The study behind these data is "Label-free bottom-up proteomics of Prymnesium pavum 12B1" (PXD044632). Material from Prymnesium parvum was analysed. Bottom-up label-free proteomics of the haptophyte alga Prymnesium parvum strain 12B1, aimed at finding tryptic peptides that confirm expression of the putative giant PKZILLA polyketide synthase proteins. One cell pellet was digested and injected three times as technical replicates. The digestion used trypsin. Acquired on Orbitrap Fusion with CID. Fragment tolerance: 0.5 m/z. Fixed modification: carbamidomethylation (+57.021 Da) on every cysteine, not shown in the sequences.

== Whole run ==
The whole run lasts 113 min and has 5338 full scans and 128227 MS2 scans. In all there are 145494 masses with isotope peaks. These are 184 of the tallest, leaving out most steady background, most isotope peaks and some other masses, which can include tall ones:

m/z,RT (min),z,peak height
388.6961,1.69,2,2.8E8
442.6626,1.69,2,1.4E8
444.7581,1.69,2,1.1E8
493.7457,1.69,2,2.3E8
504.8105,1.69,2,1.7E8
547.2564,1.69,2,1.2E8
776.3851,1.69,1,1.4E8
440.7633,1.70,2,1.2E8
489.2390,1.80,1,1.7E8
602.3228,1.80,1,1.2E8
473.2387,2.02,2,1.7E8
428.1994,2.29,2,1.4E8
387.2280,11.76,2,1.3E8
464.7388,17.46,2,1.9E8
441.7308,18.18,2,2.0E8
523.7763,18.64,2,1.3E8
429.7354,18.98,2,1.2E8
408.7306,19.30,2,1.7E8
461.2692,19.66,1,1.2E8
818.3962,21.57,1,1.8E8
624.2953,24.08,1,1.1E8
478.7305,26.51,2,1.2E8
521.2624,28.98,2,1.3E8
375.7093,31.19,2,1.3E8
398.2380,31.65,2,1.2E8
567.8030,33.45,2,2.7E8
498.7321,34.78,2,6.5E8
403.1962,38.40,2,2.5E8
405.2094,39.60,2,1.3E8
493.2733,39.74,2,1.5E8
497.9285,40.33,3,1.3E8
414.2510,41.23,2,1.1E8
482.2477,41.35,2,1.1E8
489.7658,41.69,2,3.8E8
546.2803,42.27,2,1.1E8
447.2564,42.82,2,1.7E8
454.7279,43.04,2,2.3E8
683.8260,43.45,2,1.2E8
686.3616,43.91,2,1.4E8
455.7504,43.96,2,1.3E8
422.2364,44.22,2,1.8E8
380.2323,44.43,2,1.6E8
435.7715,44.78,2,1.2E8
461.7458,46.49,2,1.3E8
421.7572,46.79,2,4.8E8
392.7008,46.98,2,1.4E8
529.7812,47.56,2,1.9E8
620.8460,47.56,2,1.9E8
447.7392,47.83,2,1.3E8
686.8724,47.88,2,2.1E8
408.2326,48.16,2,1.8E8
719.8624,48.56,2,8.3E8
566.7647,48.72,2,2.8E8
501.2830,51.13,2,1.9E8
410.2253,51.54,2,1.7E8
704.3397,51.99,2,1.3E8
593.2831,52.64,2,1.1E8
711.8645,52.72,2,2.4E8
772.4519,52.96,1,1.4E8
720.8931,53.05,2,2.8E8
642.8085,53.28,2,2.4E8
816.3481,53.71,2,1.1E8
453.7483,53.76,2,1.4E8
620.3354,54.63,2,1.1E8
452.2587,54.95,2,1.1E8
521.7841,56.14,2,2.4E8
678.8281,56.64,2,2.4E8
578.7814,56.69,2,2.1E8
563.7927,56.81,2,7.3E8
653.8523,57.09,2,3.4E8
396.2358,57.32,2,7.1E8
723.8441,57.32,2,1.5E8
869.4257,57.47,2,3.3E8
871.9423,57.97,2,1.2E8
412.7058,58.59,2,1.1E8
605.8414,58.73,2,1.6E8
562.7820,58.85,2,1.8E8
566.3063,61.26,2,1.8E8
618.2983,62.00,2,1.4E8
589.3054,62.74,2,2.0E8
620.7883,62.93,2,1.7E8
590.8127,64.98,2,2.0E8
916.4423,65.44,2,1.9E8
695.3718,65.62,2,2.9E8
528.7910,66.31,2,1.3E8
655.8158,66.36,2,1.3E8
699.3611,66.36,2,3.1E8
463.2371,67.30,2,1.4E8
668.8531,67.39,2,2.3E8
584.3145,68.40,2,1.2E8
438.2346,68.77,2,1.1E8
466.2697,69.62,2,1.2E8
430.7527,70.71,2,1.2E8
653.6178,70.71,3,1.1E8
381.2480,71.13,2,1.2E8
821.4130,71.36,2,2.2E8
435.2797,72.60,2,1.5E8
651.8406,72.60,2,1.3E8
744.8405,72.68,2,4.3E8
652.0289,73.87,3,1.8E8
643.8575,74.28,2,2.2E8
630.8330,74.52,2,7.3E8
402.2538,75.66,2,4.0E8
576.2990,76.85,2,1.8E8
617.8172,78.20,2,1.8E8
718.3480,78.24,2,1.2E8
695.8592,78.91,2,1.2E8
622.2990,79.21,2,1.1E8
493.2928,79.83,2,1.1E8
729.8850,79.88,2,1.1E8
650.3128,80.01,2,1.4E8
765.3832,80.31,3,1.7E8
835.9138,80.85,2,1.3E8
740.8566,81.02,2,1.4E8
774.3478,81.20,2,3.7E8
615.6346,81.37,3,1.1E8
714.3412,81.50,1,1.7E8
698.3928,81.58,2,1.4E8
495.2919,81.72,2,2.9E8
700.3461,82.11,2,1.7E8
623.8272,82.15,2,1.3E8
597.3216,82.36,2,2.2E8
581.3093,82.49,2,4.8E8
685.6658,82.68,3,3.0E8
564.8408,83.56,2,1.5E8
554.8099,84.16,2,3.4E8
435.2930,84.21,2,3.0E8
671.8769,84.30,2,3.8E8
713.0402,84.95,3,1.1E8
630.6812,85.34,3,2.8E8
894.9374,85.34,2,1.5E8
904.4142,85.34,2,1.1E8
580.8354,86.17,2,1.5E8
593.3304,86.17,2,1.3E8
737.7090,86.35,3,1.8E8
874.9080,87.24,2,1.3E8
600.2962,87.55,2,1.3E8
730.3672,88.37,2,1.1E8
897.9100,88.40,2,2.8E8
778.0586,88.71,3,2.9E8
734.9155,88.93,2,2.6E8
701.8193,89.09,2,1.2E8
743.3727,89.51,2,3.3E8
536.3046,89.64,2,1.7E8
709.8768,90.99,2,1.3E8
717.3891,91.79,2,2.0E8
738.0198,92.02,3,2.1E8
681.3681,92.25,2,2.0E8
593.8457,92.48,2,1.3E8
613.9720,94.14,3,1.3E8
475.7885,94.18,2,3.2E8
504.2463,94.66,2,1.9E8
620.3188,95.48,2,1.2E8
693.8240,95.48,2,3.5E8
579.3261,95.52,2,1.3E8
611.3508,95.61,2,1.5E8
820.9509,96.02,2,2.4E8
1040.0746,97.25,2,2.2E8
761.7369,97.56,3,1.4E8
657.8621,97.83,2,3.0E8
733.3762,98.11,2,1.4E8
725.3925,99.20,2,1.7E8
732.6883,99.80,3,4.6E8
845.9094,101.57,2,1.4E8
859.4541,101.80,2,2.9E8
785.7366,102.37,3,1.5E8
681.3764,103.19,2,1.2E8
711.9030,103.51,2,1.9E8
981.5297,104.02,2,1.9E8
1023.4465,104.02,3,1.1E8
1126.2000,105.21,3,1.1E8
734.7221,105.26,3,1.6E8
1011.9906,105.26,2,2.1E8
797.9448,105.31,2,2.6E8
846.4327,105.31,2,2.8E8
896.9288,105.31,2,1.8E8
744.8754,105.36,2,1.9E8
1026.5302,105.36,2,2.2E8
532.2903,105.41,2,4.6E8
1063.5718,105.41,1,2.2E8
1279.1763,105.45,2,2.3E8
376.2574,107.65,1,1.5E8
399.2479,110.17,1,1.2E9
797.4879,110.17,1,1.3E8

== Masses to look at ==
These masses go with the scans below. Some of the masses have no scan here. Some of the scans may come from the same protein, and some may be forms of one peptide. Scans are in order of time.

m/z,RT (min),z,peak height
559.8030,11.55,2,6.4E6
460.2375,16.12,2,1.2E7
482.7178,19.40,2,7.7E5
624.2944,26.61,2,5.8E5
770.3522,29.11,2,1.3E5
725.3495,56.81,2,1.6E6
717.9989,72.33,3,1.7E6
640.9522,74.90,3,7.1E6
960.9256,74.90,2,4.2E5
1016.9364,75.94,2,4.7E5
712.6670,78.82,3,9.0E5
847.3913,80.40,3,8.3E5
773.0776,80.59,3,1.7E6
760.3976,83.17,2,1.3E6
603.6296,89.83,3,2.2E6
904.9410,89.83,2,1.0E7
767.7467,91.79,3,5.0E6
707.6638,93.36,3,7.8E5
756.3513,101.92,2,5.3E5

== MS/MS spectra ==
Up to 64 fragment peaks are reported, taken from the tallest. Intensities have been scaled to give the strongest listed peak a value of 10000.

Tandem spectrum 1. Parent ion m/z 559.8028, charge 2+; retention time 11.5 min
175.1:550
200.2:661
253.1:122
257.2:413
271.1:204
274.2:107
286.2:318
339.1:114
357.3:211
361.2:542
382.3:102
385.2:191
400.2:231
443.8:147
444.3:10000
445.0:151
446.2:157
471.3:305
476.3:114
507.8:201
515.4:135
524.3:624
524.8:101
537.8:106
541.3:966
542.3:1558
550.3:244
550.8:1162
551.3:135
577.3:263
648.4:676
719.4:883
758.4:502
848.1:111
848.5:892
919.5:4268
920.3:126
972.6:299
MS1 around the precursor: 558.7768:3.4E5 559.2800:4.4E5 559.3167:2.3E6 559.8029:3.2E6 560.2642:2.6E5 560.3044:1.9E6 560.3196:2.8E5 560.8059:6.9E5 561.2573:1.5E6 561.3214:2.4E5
Annotated peaks:
mz,ion
361.2,y3
476.3,y4
577.3,y5
648.4,y6
719.4,y7
848.5,y8
919.5,y9
200.2,b2
271.1,b3
400.2,b4
471.3,b5
542.3,b6
758.4,b8
972.6,b10
550.8,prec-H2O++
Best match: AKAEAATDTIK
Confidence: confident, 99%

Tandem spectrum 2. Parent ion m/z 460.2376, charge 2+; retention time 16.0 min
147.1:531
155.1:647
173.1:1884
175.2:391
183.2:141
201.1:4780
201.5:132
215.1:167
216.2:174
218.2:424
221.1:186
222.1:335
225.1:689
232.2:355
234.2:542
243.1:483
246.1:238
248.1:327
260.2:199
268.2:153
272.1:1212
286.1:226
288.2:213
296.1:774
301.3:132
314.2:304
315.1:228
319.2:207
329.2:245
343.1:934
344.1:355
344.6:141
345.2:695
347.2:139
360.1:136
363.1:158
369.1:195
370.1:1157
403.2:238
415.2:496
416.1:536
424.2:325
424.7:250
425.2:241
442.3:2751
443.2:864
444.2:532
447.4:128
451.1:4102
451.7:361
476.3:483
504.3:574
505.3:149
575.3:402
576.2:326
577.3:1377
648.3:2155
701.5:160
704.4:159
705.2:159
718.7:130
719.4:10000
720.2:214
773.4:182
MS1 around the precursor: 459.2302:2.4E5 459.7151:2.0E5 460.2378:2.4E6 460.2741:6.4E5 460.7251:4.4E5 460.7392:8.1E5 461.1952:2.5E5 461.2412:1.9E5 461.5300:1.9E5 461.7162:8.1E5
Compared with scan 1, the neutral mass is about 199.13 Da lighter. Recurring here: scan 1's y4, y5, y6 and y7. Shifted by that mass: scan 1's b4 to 201.1 (b2 here), b5 to 272.1 (b3 here), b6 to 343.1 (b4 here).
Annotated peaks:
mz,ion
147.1,y1
260.2,y2
476.3,y4
577.3,y5
648.3,y6
719.4,y7
424.7,y8++
201.1,b2
272.1,b3
343.1,b4
444.2,b5
243.1,y2-NH3
173.1,a2
451.1,prec-H2O++
Best match: AEAATDTIK
Confidence: confident, 99%

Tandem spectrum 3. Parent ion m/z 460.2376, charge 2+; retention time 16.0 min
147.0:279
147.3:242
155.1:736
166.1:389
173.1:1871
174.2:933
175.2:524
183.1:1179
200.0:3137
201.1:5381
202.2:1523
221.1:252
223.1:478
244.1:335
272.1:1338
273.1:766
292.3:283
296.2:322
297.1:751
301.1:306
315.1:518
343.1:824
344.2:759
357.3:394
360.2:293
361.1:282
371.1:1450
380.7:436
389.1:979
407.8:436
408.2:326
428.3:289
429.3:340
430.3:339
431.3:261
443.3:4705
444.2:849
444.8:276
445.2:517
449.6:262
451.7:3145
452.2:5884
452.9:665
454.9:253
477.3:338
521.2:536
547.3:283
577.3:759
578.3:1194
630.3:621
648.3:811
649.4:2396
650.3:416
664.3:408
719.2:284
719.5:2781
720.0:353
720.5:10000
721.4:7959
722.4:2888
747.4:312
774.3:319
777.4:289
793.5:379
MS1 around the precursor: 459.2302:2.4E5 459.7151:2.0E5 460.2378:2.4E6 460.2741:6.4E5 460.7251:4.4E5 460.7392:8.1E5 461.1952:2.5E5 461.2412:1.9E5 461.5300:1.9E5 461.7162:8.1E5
The same precursor as scan 2 and at about the same time. Shared peaks include that scan's b2, b3, b4, y5, y6 and y7.
Annotated peaks:
mz,ion
577.3,y5
648.3,y6
719.5,y7
201.1,b2
272.1,b3
343.1,b4
630.3,y6-H2O
183.1,b2-H2O
173.1,a2
244.1,a3
315.1,a4
451.7,prec-H2O++
452.2,prec-NH3++
Best match: AEAATDTIK
Confidence: confident, 99%

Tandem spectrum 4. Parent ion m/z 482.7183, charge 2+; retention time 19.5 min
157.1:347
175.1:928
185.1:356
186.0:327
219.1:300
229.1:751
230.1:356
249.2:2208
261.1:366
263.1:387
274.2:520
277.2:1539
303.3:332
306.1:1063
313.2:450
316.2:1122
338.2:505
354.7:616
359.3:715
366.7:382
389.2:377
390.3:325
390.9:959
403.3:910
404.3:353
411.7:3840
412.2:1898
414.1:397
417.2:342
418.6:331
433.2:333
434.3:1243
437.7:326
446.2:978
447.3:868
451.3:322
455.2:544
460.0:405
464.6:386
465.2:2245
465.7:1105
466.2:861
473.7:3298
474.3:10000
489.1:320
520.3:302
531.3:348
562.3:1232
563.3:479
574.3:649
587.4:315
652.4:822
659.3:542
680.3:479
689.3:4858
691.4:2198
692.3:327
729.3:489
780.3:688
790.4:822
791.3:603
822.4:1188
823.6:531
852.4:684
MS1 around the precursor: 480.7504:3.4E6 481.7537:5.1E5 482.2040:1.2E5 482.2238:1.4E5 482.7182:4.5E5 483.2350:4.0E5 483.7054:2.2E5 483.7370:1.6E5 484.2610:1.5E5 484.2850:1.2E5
Annotated peaks:
mz,ion
175.1,y1
306.1,y2
434.3,y3
562.3,y4
691.4,y5
822.4,y6
411.7,y6++
274.2,b3
403.3,b4
531.3,b5
659.3,b6
790.4,b7
157.1,y1-H2O
417.2,y3-NH3
473.7,prec-H2O++
404.3,b4 13C
563.3,y4 13C
692.3,y5 13C
823.6,y6 13C
Best match: AAMEQQMR
Confidence: confident, 99%

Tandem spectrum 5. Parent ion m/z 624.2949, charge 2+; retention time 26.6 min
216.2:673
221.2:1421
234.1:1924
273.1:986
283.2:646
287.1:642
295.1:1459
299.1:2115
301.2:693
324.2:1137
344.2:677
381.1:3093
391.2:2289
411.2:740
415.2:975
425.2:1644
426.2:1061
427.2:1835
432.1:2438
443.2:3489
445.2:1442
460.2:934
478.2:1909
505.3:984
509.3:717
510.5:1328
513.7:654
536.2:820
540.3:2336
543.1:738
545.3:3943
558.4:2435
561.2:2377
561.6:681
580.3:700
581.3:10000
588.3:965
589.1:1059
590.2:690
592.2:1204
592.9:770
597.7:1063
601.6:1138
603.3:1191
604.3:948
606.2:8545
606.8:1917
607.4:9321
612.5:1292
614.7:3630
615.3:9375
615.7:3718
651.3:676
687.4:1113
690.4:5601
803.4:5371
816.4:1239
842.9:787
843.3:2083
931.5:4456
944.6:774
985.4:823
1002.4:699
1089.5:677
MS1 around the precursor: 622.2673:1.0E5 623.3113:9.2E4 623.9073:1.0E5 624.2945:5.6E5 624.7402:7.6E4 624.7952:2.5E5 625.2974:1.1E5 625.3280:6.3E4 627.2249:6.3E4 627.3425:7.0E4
Annotated peaks:
mz,ion
432.1,y3
561.2,y4
690.4,y5
803.4,y6
931.5,y7
1002.4,y8
1089.5,y9
545.3,y9++
445.2,b5
558.4,b6
687.4,b7
816.4,b8
944.6,b9
287.1,y2-NH3
415.2,y3-NH3
985.4,y8-NH3
299.1,b4-H2O
427.2,b5-H2O
540.3,b6-H2O
615.3,prec-H2O++
Best match: SASAQLEEQER
Confidence: confident, 99%

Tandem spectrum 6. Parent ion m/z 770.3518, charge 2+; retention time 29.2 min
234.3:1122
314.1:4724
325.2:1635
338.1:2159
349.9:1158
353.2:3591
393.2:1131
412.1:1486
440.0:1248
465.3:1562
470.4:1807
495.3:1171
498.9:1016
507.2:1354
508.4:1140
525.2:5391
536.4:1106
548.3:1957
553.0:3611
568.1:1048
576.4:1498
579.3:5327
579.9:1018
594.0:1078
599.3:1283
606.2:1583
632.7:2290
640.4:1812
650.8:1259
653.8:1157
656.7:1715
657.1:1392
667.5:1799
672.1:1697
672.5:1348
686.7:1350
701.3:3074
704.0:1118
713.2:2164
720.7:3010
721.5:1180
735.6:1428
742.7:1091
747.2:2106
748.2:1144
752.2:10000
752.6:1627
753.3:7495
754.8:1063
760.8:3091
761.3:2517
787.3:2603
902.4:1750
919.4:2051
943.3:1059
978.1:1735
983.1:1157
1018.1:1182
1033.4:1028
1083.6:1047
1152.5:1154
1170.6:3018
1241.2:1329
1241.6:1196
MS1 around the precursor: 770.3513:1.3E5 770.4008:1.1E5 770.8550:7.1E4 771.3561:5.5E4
Annotated peaks:
mz,ion
579.3,y5
1083.6,y10
1170.6,y11
1241.6,y12
787.3,b8
1152.5,y11-H2O
353.2,b4-NH3
761.3,prec-H2O++
Best match: INAASDSQSSGM(ox)SLR
Confidence: confident, 99%

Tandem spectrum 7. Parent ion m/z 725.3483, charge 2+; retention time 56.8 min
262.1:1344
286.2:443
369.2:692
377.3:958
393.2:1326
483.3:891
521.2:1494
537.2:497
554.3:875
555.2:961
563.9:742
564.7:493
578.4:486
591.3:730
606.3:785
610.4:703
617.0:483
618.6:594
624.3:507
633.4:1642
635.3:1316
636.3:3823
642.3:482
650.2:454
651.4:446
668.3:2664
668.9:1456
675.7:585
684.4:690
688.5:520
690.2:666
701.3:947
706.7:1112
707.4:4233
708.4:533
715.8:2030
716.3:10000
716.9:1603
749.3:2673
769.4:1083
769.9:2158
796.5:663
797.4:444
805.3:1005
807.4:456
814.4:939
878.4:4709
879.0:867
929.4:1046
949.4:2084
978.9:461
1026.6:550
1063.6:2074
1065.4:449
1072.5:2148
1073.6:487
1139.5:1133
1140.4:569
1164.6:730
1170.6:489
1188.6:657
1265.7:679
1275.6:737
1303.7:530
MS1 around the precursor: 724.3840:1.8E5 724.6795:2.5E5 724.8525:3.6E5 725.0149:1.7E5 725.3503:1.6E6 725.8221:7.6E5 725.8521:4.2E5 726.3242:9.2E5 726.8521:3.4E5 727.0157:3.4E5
Annotated peaks:
mz,ion
262.1,y2
393.2,y3
521.2,y4
636.3,y5
749.3,y6
878.4,y7
949.4,y8
1063.6,y9
1164.6,y10
1265.7,y11
633.4,y11++
668.9,y12++
286.2,b3
701.3,b7
814.4,b8
929.4,b9
1188.6,b11
1275.6,b12
624.3,y11-H2O++
369.2,b4-H2O
483.3,b5-H2O
554.3,b6-H2O
555.2,b6-NH3
684.4,b7-NH3
796.5,b8-H2O
1170.6,b11-H2O
716.3,prec-H2O++
Best match: LATTNAELDQMSR
Confidence: confident, 99%

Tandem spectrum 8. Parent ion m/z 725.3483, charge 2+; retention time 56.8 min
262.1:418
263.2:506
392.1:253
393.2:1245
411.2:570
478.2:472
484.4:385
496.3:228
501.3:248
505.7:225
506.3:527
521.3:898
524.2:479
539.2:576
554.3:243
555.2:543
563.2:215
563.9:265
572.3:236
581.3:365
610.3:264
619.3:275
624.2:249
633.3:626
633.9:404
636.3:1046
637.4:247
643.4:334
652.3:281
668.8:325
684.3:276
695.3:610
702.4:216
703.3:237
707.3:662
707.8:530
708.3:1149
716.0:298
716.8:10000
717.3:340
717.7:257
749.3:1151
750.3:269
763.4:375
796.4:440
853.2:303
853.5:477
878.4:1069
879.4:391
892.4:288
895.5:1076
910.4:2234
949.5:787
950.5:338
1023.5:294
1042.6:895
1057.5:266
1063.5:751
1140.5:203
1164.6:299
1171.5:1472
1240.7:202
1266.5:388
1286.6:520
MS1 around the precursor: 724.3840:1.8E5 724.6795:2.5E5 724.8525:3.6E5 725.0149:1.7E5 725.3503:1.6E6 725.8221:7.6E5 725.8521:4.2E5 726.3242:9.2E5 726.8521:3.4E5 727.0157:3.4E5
Same precursor as scan 7 and at about the same time. Shared peaks include that scan's y5, y6, y7, y8, y9, y10, y11++ and y12++.
Annotated peaks:
mz,ion
262.1,y2
393.2,y3
521.3,y4
636.3,y5
749.3,y6
878.4,y7
949.5,y8
1063.5,y9
1164.6,y10
633.3,y11++
668.8,y12++
501.3,b5
572.3,b6
1057.5,b10
619.3,y5-NH3
484.4,b5-NH3
554.3,b6-H2O
555.2,b6-NH3
684.3,b7-NH3
796.4,b8-H2O
1171.5,b11-NH3
716.8,prec-H2O++
637.4,y5 13C
750.3,y6 13C
879.4,y7 13C
950.5,y8 13C
Best match: LATTNAELDQMSR
Confidence: confident, 99%

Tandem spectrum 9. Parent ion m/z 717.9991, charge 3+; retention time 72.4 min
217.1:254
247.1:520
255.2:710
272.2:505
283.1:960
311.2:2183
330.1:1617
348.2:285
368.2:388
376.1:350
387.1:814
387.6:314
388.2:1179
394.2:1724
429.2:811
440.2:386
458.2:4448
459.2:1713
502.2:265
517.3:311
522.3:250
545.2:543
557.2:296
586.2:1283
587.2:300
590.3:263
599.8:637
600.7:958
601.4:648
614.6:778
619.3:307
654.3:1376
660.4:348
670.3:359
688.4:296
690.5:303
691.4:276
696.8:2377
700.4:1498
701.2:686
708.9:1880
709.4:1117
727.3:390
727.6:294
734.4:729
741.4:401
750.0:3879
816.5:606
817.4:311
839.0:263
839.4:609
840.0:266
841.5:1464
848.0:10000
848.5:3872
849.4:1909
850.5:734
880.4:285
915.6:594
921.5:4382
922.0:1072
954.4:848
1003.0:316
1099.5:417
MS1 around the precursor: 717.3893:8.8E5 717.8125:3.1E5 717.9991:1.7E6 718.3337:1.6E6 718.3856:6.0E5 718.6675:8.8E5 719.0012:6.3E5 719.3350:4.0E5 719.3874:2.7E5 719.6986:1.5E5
Annotated peaks:
mz,ion
670.3,y7
841.5,y9
954.4,y10
750.0,y15++
848.0,y17++
921.5,y18++
1003.0,y19++
311.2,b2
458.2,b3
654.3,b5
1099.5,b9
599.8,b10++
709.4,y8-H2O
440.2,b3-H2O
283.1,a2
459.2,b3 13C
Best match: M(ox)YM(ox)PVPSFNVINGGSHAGNK
Confidence: confident, 99%

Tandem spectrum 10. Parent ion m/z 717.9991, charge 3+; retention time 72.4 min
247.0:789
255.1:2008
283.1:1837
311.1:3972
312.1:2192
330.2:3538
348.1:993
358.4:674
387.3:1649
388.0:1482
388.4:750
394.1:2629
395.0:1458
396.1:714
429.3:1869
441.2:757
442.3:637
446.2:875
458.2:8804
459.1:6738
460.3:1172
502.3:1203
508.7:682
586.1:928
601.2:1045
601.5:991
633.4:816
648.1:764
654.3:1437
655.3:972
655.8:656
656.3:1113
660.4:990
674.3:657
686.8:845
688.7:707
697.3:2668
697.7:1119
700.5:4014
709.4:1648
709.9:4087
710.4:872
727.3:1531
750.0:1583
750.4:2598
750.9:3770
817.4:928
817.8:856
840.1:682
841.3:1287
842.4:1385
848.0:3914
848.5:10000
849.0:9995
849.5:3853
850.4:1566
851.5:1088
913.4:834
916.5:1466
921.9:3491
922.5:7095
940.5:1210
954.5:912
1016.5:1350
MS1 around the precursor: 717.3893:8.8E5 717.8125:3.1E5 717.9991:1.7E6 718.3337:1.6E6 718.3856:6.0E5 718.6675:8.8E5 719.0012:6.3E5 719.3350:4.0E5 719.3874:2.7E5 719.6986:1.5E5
Same precursor as scan 9 and at about the same time. Recurring here: scan 9's b2, b3, b5, y9, y10, y15++, y17++ and y18++.
Annotated peaks:
mz,ion
727.3,y8
841.3,y9
954.5,y10
750.0,y15++
848.0,y17++
921.9,y18++
311.1,b2
458.2,b3
654.3,b5
656.3,b11++
283.1,a2
Best match: M(ox)YM(ox)PVPSFNVINGGSHAGNK
Confidence: probable, 90%

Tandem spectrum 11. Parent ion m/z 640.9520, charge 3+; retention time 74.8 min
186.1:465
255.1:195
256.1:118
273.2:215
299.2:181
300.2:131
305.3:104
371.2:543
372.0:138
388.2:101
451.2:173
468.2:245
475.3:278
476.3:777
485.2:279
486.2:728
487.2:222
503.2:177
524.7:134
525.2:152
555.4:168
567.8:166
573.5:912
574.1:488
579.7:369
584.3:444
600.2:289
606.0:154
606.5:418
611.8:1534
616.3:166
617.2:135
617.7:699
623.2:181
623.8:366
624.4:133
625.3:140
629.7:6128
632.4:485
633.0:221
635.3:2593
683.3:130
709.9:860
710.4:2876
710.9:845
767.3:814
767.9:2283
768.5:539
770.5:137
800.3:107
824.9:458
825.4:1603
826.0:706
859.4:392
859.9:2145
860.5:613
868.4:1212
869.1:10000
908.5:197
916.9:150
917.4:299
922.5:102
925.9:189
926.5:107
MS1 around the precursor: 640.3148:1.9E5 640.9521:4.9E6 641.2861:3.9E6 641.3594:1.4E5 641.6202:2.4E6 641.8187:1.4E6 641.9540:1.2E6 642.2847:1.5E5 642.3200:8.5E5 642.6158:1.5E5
Annotated peaks:
mz,ion
709.9,y12++
767.3,y13++
824.9,y14++
868.4,y15++
186.1,b2
273.2,b3
600.2,b6
371.2,b4-NH3
485.2,b5-H2O
486.2,b5-NH3
635.3,prec-H2O+++
372.0,b4-NH3 13C
487.2,b5-NH3 13C
Best match: ANSDDPCLFMSQHLASK
Confidence: confident, 99%

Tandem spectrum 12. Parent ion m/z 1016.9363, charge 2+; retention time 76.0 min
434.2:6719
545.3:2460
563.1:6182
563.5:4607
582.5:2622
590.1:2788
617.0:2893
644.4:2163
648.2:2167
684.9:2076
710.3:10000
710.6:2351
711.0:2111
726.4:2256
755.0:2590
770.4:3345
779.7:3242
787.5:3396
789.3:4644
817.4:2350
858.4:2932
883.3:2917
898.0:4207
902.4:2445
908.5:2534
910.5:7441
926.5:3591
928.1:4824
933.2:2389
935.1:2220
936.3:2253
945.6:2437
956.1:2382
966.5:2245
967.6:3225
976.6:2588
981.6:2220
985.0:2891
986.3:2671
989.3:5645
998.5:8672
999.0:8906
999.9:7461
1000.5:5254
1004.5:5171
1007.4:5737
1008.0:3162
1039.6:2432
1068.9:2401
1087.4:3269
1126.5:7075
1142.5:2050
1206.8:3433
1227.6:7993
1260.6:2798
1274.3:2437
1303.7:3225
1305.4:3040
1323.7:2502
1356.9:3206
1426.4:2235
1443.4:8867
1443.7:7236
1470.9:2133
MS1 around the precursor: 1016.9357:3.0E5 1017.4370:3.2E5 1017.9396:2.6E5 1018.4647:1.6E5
Annotated peaks:
mz,ion
434.2,y3
710.3,y5
910.5,y7
1039.6,y8
1126.5,y9
1227.6,y10
1443.7,y12
590.1,b6
1323.7,b13
545.3,y4-H2O
966.5,a10
1007.4,prec-H2O++
Best match: SDSATQSETSETVFEQMR
Confidence: confident, 99%

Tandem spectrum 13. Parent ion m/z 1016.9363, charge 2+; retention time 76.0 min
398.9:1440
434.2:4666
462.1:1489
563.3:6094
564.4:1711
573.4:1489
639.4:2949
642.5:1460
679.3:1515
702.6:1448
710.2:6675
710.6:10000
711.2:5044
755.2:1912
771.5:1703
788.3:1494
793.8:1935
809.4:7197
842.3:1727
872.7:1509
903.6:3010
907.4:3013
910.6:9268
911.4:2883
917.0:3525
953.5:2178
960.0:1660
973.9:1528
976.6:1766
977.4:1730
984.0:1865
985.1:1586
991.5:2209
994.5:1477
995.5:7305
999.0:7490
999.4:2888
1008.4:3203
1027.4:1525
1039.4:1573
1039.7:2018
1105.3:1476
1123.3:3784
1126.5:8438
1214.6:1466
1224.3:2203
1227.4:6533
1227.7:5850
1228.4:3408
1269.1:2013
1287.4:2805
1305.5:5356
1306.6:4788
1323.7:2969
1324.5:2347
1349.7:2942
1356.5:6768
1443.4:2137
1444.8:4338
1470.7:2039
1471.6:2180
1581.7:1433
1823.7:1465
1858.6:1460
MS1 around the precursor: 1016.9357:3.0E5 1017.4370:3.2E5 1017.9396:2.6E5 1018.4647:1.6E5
Same precursor as scan 12 and at about the same time. Recurring here: that scan's b13, y3, y5, y7, y8, y9 and y10.
Annotated peaks:
mz,ion
434.2,y3
563.3,y4
710.6,y5
809.4,y6
910.6,y7
1039.7,y8
1126.5,y9
1227.4,y10
1356.5,y11
679.3,y11++
872.7,y15++
973.9,y17++
462.1,b5
907.4,b9
994.5,b10
1123.3,b11
1224.3,b12
1323.7,b13
1470.7,b14
1858.6,b17
573.4,b6-NH3
788.3,b8-H2O
1305.5,b13-H2O
1581.7,b15-H2O
1008.4,prec-H2O++
564.4,y4 13C
911.4,y7 13C
1306.6,b13-H2O 13C
1324.5,b13 13C
1471.6,b14 13C
Best match: SDSATQSETSETVFEQMR
Confidence: confident, 99%

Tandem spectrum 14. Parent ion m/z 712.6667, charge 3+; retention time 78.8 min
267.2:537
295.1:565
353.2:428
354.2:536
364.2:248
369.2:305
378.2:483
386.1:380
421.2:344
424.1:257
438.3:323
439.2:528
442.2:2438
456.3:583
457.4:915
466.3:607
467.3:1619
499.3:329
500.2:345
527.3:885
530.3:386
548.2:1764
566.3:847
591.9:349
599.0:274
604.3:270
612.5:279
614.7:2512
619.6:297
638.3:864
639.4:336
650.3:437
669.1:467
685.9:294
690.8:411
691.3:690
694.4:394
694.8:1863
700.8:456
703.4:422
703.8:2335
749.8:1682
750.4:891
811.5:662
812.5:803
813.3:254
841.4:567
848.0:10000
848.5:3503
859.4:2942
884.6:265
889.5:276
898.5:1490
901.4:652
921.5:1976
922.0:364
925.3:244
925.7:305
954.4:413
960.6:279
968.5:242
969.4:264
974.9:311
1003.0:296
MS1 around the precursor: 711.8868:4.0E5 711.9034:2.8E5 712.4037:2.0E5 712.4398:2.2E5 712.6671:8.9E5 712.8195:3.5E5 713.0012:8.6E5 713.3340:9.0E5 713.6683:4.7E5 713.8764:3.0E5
Relative to scan 9, the neutral mass is about 16.00 Da lighter. Shared peaks include that scan's y9, y10, y15++, y17++, y18++ and y19++. Shifted by that mass: that scan's b2 to 295.1, b3 to 442.2, b5 to 638.3.
Annotated peaks:
mz,ion
841.4,y9
954.4,y10
527.3,y11++
749.8,y15++
848.0,y17++
921.5,y18++
614.7,y18+++
1003.0,y19++
295.1,b2
442.2,b3
638.3,b5
969.4,b8
424.1,b3-H2O
639.4,b5 13C
Best match: MYM(ox)PVPSFNVINGGSHAGNK
Confidence: probable, 90%

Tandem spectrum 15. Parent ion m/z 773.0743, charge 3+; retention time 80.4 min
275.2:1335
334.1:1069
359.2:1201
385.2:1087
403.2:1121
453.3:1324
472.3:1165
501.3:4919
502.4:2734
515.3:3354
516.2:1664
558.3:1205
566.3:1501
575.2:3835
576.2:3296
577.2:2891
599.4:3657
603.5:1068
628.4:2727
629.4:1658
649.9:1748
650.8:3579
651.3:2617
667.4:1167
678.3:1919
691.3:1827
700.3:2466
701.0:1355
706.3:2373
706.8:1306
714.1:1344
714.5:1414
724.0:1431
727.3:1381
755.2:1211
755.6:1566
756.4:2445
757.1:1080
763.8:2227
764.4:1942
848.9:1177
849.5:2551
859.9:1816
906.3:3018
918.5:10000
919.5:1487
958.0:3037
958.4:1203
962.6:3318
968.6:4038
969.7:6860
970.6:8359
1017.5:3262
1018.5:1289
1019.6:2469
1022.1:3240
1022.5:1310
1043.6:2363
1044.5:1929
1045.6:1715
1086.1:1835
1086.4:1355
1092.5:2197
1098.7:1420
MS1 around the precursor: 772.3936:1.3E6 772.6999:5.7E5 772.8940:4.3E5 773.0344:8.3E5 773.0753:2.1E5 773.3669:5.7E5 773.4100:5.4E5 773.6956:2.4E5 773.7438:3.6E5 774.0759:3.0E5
Annotated peaks:
mz,ion
275.2,y2
403.2,y3
599.4,y5
714.5,y6
918.5,y8
1017.5,y9
649.9,y12++
849.5,b8
962.6,b9
1019.6,b10
650.8,b13++
859.9,b17++
958.0,b19++
1022.1,b20++
1086.1,b21++
385.2,y3-H2O
919.5,y8 13C
1018.5,y9 13C
Best match: AVHNVNTIIGPALVGM(ox)DPVQQK
Confidence: confident, 99%

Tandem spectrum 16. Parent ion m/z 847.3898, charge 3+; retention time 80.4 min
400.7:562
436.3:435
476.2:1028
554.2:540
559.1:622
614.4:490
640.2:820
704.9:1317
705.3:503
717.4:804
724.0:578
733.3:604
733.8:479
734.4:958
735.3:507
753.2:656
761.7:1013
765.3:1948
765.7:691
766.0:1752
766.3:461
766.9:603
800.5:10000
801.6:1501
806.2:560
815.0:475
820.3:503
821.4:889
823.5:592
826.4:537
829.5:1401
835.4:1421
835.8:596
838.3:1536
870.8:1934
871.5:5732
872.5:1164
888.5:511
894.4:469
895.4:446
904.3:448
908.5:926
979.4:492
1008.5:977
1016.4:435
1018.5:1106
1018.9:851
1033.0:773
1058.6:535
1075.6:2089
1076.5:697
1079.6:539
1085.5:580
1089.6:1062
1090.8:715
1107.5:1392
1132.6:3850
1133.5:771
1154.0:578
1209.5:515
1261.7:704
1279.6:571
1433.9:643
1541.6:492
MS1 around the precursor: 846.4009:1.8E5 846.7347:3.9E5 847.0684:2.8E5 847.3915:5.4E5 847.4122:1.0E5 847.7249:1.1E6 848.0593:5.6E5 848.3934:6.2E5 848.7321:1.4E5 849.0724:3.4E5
Annotated peaks:
mz,ion
476.2,y4
800.5,y7
871.5,y8
436.3,y8++
1018.5,y9
1075.6,y10
1132.6,y11
1261.7,y12
734.4,b7
894.4,b8
1008.5,b9
1107.5,b10
554.2,b10++
1279.6,b12
640.2,b12++
704.9,b13++
733.3,b14++
761.7,b15++
835.4,b16++
870.8,b17++
1033.0,b20++
1154.0,b22++
1058.6,y10-NH3
815.0,y16-H2O++
826.4,b16-H2O++
717.4,y14++ or b7-NH3
1089.6,y21++ or b21++
735.3,b7 13C
801.6,y7 13C
872.5,y8 13C
1076.5,y10 13C
1133.5,y11 13C
Best match: AKYGQDACNVGDEGGFAPNILESK
Confidence: confident, 99%

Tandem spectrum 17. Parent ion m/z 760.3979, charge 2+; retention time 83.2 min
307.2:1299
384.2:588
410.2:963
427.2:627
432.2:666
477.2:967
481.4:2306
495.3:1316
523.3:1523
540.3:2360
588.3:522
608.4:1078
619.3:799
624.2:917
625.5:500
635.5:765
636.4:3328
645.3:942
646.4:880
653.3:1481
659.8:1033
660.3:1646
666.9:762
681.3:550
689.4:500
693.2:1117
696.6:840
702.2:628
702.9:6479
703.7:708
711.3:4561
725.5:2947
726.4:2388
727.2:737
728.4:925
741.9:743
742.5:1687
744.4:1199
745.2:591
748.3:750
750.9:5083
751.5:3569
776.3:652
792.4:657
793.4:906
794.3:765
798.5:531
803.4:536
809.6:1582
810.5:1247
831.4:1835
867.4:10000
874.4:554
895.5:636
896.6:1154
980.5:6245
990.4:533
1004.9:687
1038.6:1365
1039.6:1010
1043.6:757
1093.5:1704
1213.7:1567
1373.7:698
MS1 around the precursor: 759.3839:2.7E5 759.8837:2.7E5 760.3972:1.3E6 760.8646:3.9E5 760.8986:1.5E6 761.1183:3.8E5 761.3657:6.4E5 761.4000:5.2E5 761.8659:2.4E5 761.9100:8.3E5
Annotated peaks:
mz,ion
307.2,y2
477.2,y4
624.2,y5
711.3,y6
810.5,y7
867.4,y8
980.5,y9
1093.5,y10
427.2,b5
540.3,b6
653.3,b7
809.6,b9
896.6,b10
1043.6,b11
1213.7,b13
1373.7,b14
793.4,y7-NH3
410.2,b5-NH3
523.3,b6-NH3
635.5,b7-H2O
636.4,b7-NH3
625.5,a7
751.5,prec-H2O++
Best match: LGANAILGVSM(ox)AVCK
Confidence: confident, 99%

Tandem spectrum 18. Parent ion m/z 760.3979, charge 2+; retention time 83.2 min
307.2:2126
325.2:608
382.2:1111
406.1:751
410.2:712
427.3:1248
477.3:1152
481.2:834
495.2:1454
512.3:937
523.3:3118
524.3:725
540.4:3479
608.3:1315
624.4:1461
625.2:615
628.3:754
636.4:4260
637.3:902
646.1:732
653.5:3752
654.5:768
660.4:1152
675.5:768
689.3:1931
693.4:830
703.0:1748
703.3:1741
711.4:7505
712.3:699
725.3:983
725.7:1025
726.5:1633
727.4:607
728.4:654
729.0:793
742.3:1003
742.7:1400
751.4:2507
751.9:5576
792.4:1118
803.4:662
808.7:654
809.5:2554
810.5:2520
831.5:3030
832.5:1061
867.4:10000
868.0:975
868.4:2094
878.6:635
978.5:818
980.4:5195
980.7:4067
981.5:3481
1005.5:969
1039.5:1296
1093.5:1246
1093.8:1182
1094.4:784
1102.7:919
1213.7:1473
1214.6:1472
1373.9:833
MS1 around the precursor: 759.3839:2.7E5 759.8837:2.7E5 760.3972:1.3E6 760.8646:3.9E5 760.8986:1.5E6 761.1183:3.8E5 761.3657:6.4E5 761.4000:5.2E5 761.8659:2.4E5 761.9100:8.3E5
The same precursor as scan 17 and at about the same time. The peaks in common include that scan's b9, b13, y2, y4, y5, y6, y8 and y9.
Annotated peaks:
mz,ion
307.2,y2
406.1,y3
477.3,y4
624.4,y5
711.4,y6
867.4,y8
980.4,y9
675.5,y13++
427.3,b5
540.4,b6
653.5,b7
809.5,b9
1213.7,b13
792.4,y7-H2O
410.2,b5-NH3
523.3,b6-NH3
878.6,b10-H2O
512.3,a6
693.4,b8-NH3 or y6-H2O
751.9,prec-H2O++
524.3,b6-NH3 13C
625.2,y5 13C
654.5,b7 13C
712.3,y6 13C
Best match: LGANAILGVSM(ox)AVCK
Confidence: confident, 99%

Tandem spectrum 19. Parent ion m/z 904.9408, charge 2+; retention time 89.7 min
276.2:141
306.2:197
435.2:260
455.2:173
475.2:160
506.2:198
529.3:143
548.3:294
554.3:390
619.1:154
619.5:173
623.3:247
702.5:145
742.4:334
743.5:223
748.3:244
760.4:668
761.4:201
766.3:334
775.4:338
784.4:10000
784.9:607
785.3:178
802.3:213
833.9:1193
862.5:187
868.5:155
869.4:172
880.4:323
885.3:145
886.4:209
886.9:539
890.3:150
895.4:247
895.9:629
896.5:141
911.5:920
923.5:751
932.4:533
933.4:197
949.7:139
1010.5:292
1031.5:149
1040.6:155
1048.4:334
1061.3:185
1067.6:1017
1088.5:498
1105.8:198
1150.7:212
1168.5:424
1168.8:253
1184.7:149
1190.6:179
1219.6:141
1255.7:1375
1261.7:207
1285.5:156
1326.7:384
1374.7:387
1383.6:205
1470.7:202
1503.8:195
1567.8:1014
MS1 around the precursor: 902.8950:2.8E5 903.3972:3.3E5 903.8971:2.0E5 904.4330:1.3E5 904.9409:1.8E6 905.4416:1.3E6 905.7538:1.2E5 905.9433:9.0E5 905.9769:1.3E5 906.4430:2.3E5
Annotated peaks:
mz,ion
306.2,y2
435.2,y3
548.3,y4
748.3,y6
911.5,y7
1010.5,y8
1067.6,y9
1168.5,y10
1255.7,y11
1326.7,y12
1383.6,y13
1470.7,y14
1567.8,y15
784.4,y15++
833.9,y16++
554.3,b7
742.4,b9
1190.6,b13
1261.7,b14
1374.7,b15
1150.7,y10-H2O
775.4,y15-H2O++
623.3,b8-H2O
880.4,b11-H2O
895.9,prec-H2O++
Best match: AAVPSGASTGVYEALEMR
Confidence: confident, 99%

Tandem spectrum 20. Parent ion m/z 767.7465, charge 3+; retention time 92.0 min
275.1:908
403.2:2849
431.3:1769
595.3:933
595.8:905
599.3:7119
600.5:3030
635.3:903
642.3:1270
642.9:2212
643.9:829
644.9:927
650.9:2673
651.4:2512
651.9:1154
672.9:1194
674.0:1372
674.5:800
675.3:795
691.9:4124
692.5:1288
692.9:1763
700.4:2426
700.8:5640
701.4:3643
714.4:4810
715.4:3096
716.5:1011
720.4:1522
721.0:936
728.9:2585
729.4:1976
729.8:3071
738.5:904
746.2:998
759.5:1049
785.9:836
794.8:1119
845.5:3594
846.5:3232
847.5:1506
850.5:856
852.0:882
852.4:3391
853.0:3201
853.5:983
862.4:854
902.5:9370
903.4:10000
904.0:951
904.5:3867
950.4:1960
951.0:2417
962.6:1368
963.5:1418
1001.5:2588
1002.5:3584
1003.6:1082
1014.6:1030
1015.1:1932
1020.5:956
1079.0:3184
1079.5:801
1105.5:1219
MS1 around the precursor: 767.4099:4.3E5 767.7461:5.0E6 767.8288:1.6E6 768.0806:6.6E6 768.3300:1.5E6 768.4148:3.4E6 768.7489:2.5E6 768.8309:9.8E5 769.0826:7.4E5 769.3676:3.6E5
Compared with scan 15, the neutral mass is about 15.98 Da lighter. Shared peaks include that scan's b9, b13++, y2, y3, y5 and y6. Shifted by that mass: that scan's y8 to 902.5, y9 to 1001.5.
Annotated peaks:
mz,ion
275.1,y2
403.2,y3
599.3,y5
714.4,y6
845.5,y7
902.5,y8
1001.5,y9
635.3,b6
962.6,b9
650.9,b13++
700.8,b14++
728.9,b15++
852.4,b17++
600.5,y5 13C
Best match: AVHNVNTIIGPALVGMDPVQQK
Confidence: probable, 90%

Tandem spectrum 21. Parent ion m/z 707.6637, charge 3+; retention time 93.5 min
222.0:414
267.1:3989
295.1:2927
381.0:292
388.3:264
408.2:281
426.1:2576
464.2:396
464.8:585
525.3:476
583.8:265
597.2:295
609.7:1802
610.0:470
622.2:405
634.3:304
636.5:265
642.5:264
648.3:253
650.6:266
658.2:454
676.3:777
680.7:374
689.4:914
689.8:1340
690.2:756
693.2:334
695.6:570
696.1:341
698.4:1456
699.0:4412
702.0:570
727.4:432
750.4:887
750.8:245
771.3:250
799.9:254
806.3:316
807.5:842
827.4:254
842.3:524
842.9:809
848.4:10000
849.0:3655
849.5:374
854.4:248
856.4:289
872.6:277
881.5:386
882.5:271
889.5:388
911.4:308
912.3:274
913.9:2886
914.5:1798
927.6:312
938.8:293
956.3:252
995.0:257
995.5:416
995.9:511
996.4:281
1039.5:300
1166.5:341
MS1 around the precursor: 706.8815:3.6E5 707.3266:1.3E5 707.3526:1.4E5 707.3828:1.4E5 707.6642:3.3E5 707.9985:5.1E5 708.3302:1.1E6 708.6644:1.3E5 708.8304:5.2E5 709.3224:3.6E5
Relative to scan 14, the neutral mass is about 15.01 Da lighter. Recurring here: scan 14's b2 and y17++. Moved by the same mass, divided by the ion's charge: scan 14's y18++ to 913.9, y18+++ to 609.7, y19++ to 995.5.
Annotated peaks:
mz,ion
727.4,y8
842.3,y9
750.4,y15++
799.9,y16++
848.4,y17++
913.9,y18++
609.7,y18+++
995.5,y19++
295.1,b2
426.1,b3
622.2,b5
806.3,b7
1166.5,b10
583.8,b10++
408.2,b3-H2O
267.1,a2
Best match: MYMPVPSFNVIN(deam)GGSHAGNK
Confidence: probable, 90%

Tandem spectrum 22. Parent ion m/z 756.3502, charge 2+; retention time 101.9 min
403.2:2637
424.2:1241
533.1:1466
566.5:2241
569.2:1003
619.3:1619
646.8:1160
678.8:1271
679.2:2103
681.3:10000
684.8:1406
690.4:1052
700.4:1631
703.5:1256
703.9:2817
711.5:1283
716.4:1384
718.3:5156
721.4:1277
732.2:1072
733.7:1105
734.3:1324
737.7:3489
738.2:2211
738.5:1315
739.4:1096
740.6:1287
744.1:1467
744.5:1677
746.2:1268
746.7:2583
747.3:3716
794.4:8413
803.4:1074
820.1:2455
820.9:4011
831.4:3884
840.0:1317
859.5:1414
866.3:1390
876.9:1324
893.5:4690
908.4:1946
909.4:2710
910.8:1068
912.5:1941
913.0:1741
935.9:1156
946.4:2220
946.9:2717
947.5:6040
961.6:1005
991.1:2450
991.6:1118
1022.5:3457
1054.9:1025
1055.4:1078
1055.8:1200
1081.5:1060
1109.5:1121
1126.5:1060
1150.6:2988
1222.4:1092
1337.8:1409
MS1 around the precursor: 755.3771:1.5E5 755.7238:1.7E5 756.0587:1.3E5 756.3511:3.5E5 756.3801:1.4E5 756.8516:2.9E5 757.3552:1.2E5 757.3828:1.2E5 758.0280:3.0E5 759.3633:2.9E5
Annotated peaks:
mz,ion
403.2,y3
681.3,y5
794.4,y6
893.5,y7
1022.5,y8
1150.6,y9
619.3,b5
718.3,b6
831.4,b7
946.4,b8
1109.5,b9
803.4,a7
1081.5,a9
747.3,prec-H2O++
Best match: MTEQEVLDYLDR
Confidence: confident, 99%

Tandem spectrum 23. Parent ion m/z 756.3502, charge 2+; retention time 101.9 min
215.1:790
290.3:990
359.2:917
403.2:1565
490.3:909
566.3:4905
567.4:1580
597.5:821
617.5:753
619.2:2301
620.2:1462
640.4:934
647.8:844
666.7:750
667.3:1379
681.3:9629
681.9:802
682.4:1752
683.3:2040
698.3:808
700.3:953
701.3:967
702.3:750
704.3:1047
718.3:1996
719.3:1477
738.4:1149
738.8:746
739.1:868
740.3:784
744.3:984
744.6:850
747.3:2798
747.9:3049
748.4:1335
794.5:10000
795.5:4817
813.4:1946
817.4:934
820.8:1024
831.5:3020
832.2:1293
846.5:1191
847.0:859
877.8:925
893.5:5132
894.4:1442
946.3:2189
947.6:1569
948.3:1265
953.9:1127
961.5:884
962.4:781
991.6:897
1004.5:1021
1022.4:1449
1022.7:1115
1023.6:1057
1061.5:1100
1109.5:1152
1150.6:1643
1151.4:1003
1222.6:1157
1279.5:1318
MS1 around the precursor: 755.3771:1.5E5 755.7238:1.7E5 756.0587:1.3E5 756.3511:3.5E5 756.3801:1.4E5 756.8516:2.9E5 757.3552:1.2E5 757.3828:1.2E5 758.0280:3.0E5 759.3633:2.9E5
The same precursor as scan 22 and at about the same time. Shared peaks include that scan's b8, b9, y3, y5, y6, y7, y8 and y9.
Annotated peaks:
mz,ion
290.3,y2
403.2,y3
566.3,y4
681.3,y5
794.5,y6
893.5,y7
1022.4,y8
1150.6,y9
1279.5,y10
640.4,y10++
490.3,b4
619.2,b5
718.3,b6
831.5,b7
946.3,b8
1109.5,b9
1222.6,b10
1004.5,y8-H2O
215.1,b2-H2O
700.3,b6-H2O
701.3,b6-NH3
813.4,b7-H2O
747.3,prec-H2O++
567.4,y4 13C
795.5,y6 13C
894.4,y7 13C
Best match: MTEQEVLDYLDR
Confidence: confident, 99%

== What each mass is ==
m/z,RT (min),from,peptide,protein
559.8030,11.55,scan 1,AKAEAATDTIK,phosphopyruvate hydratase (A0AB34IZ43)
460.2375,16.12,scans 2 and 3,AEAATDTIK,phosphopyruvate hydratase (A0AB34IZ43)
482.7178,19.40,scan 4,AAMEQQMR,Uncharacterized protein (A0AB34JCY3)
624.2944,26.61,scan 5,SASAQLEEQER,Uncharacterized protein (A0AB34JCY3)
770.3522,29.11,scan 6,INAASDSQSSGM(ox)SLR,Uncharacterized protein (A0AB34JCY3)
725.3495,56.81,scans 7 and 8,LATTNAELDQMSR,Uncharacterized protein (A0AB34JCY3)
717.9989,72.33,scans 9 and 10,M(ox)YM(ox)PVPSFNVINGGSHAGNK,phosphopyruvate hydratase (A0AB34IZ43)
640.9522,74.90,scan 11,ANSDDPCLFMSQHLASK,phosphopyruvate hydratase (A0AB34IZ43)
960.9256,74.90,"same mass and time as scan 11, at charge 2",ANSDDPCLFMSQHLASK,phosphopyruvate hydratase (A0AB34IZ43)
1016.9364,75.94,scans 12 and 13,SDSATQSETSETVFEQMR,Uncharacterized protein (A0AB34JCY3)
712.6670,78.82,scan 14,MYM(ox)PVPSFNVINGGSHAGNK,phosphopyruvate hydratase (A0AB34IZ43)
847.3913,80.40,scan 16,AKYGQDACNVGDEGGFAPNILESK,phosphopyruvate hydratase (A0AB34IZ43)
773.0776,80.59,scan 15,AVHNVNTIIGPALVGM(ox)DPVQQK,phosphopyruvate hydratase (A0AB34IZ43)
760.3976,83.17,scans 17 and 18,LGANAILGVSM(ox)AVCK,phosphopyruvate hydratase (A0AB34IZ43)
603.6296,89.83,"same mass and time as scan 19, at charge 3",AAVPSGASTGVYEALEMR,phosphopyruvate hydratase (A0AB34IZ43)
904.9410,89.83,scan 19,AAVPSGASTGVYEALEMR,phosphopyruvate hydratase (A0AB34IZ43)
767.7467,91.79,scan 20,AVHNVNTIIGPALVGMDPVQQK,phosphopyruvate hydratase (A0AB34IZ43)
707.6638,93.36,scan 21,MYMPVPSFNVIN(deam)GGSHAGNK,phosphopyruvate hydratase (A0AB34IZ43)
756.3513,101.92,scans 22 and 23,MTEQEVLDYLDR,phosphopyruvate hydratase (A0AB34IZ43)

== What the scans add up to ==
- Scans 1, 2, 3, 9, 10, 11, 14, 15, 16, 17, 18, 19, 20, 21, 22 and 23: 9 peptides of phosphopyruvate hydratase (AB1Y20_006690, A0AB34IZ43). These scans cover residues 1-12, 29-56, 86-103, 118-139, 163-177, 202-221 and 257-280 of its 498 residues.
- Scans 4, 5, 6, 7, 8, 12 and 13: 5 peptides of Uncharacterized protein (AB1Y20_001093, A0AB34JCY3). These scans cover residues 1073-1087, 1199-1206, 1231-1248, 1324-1334 and 1336-1348 of its 1360 residues.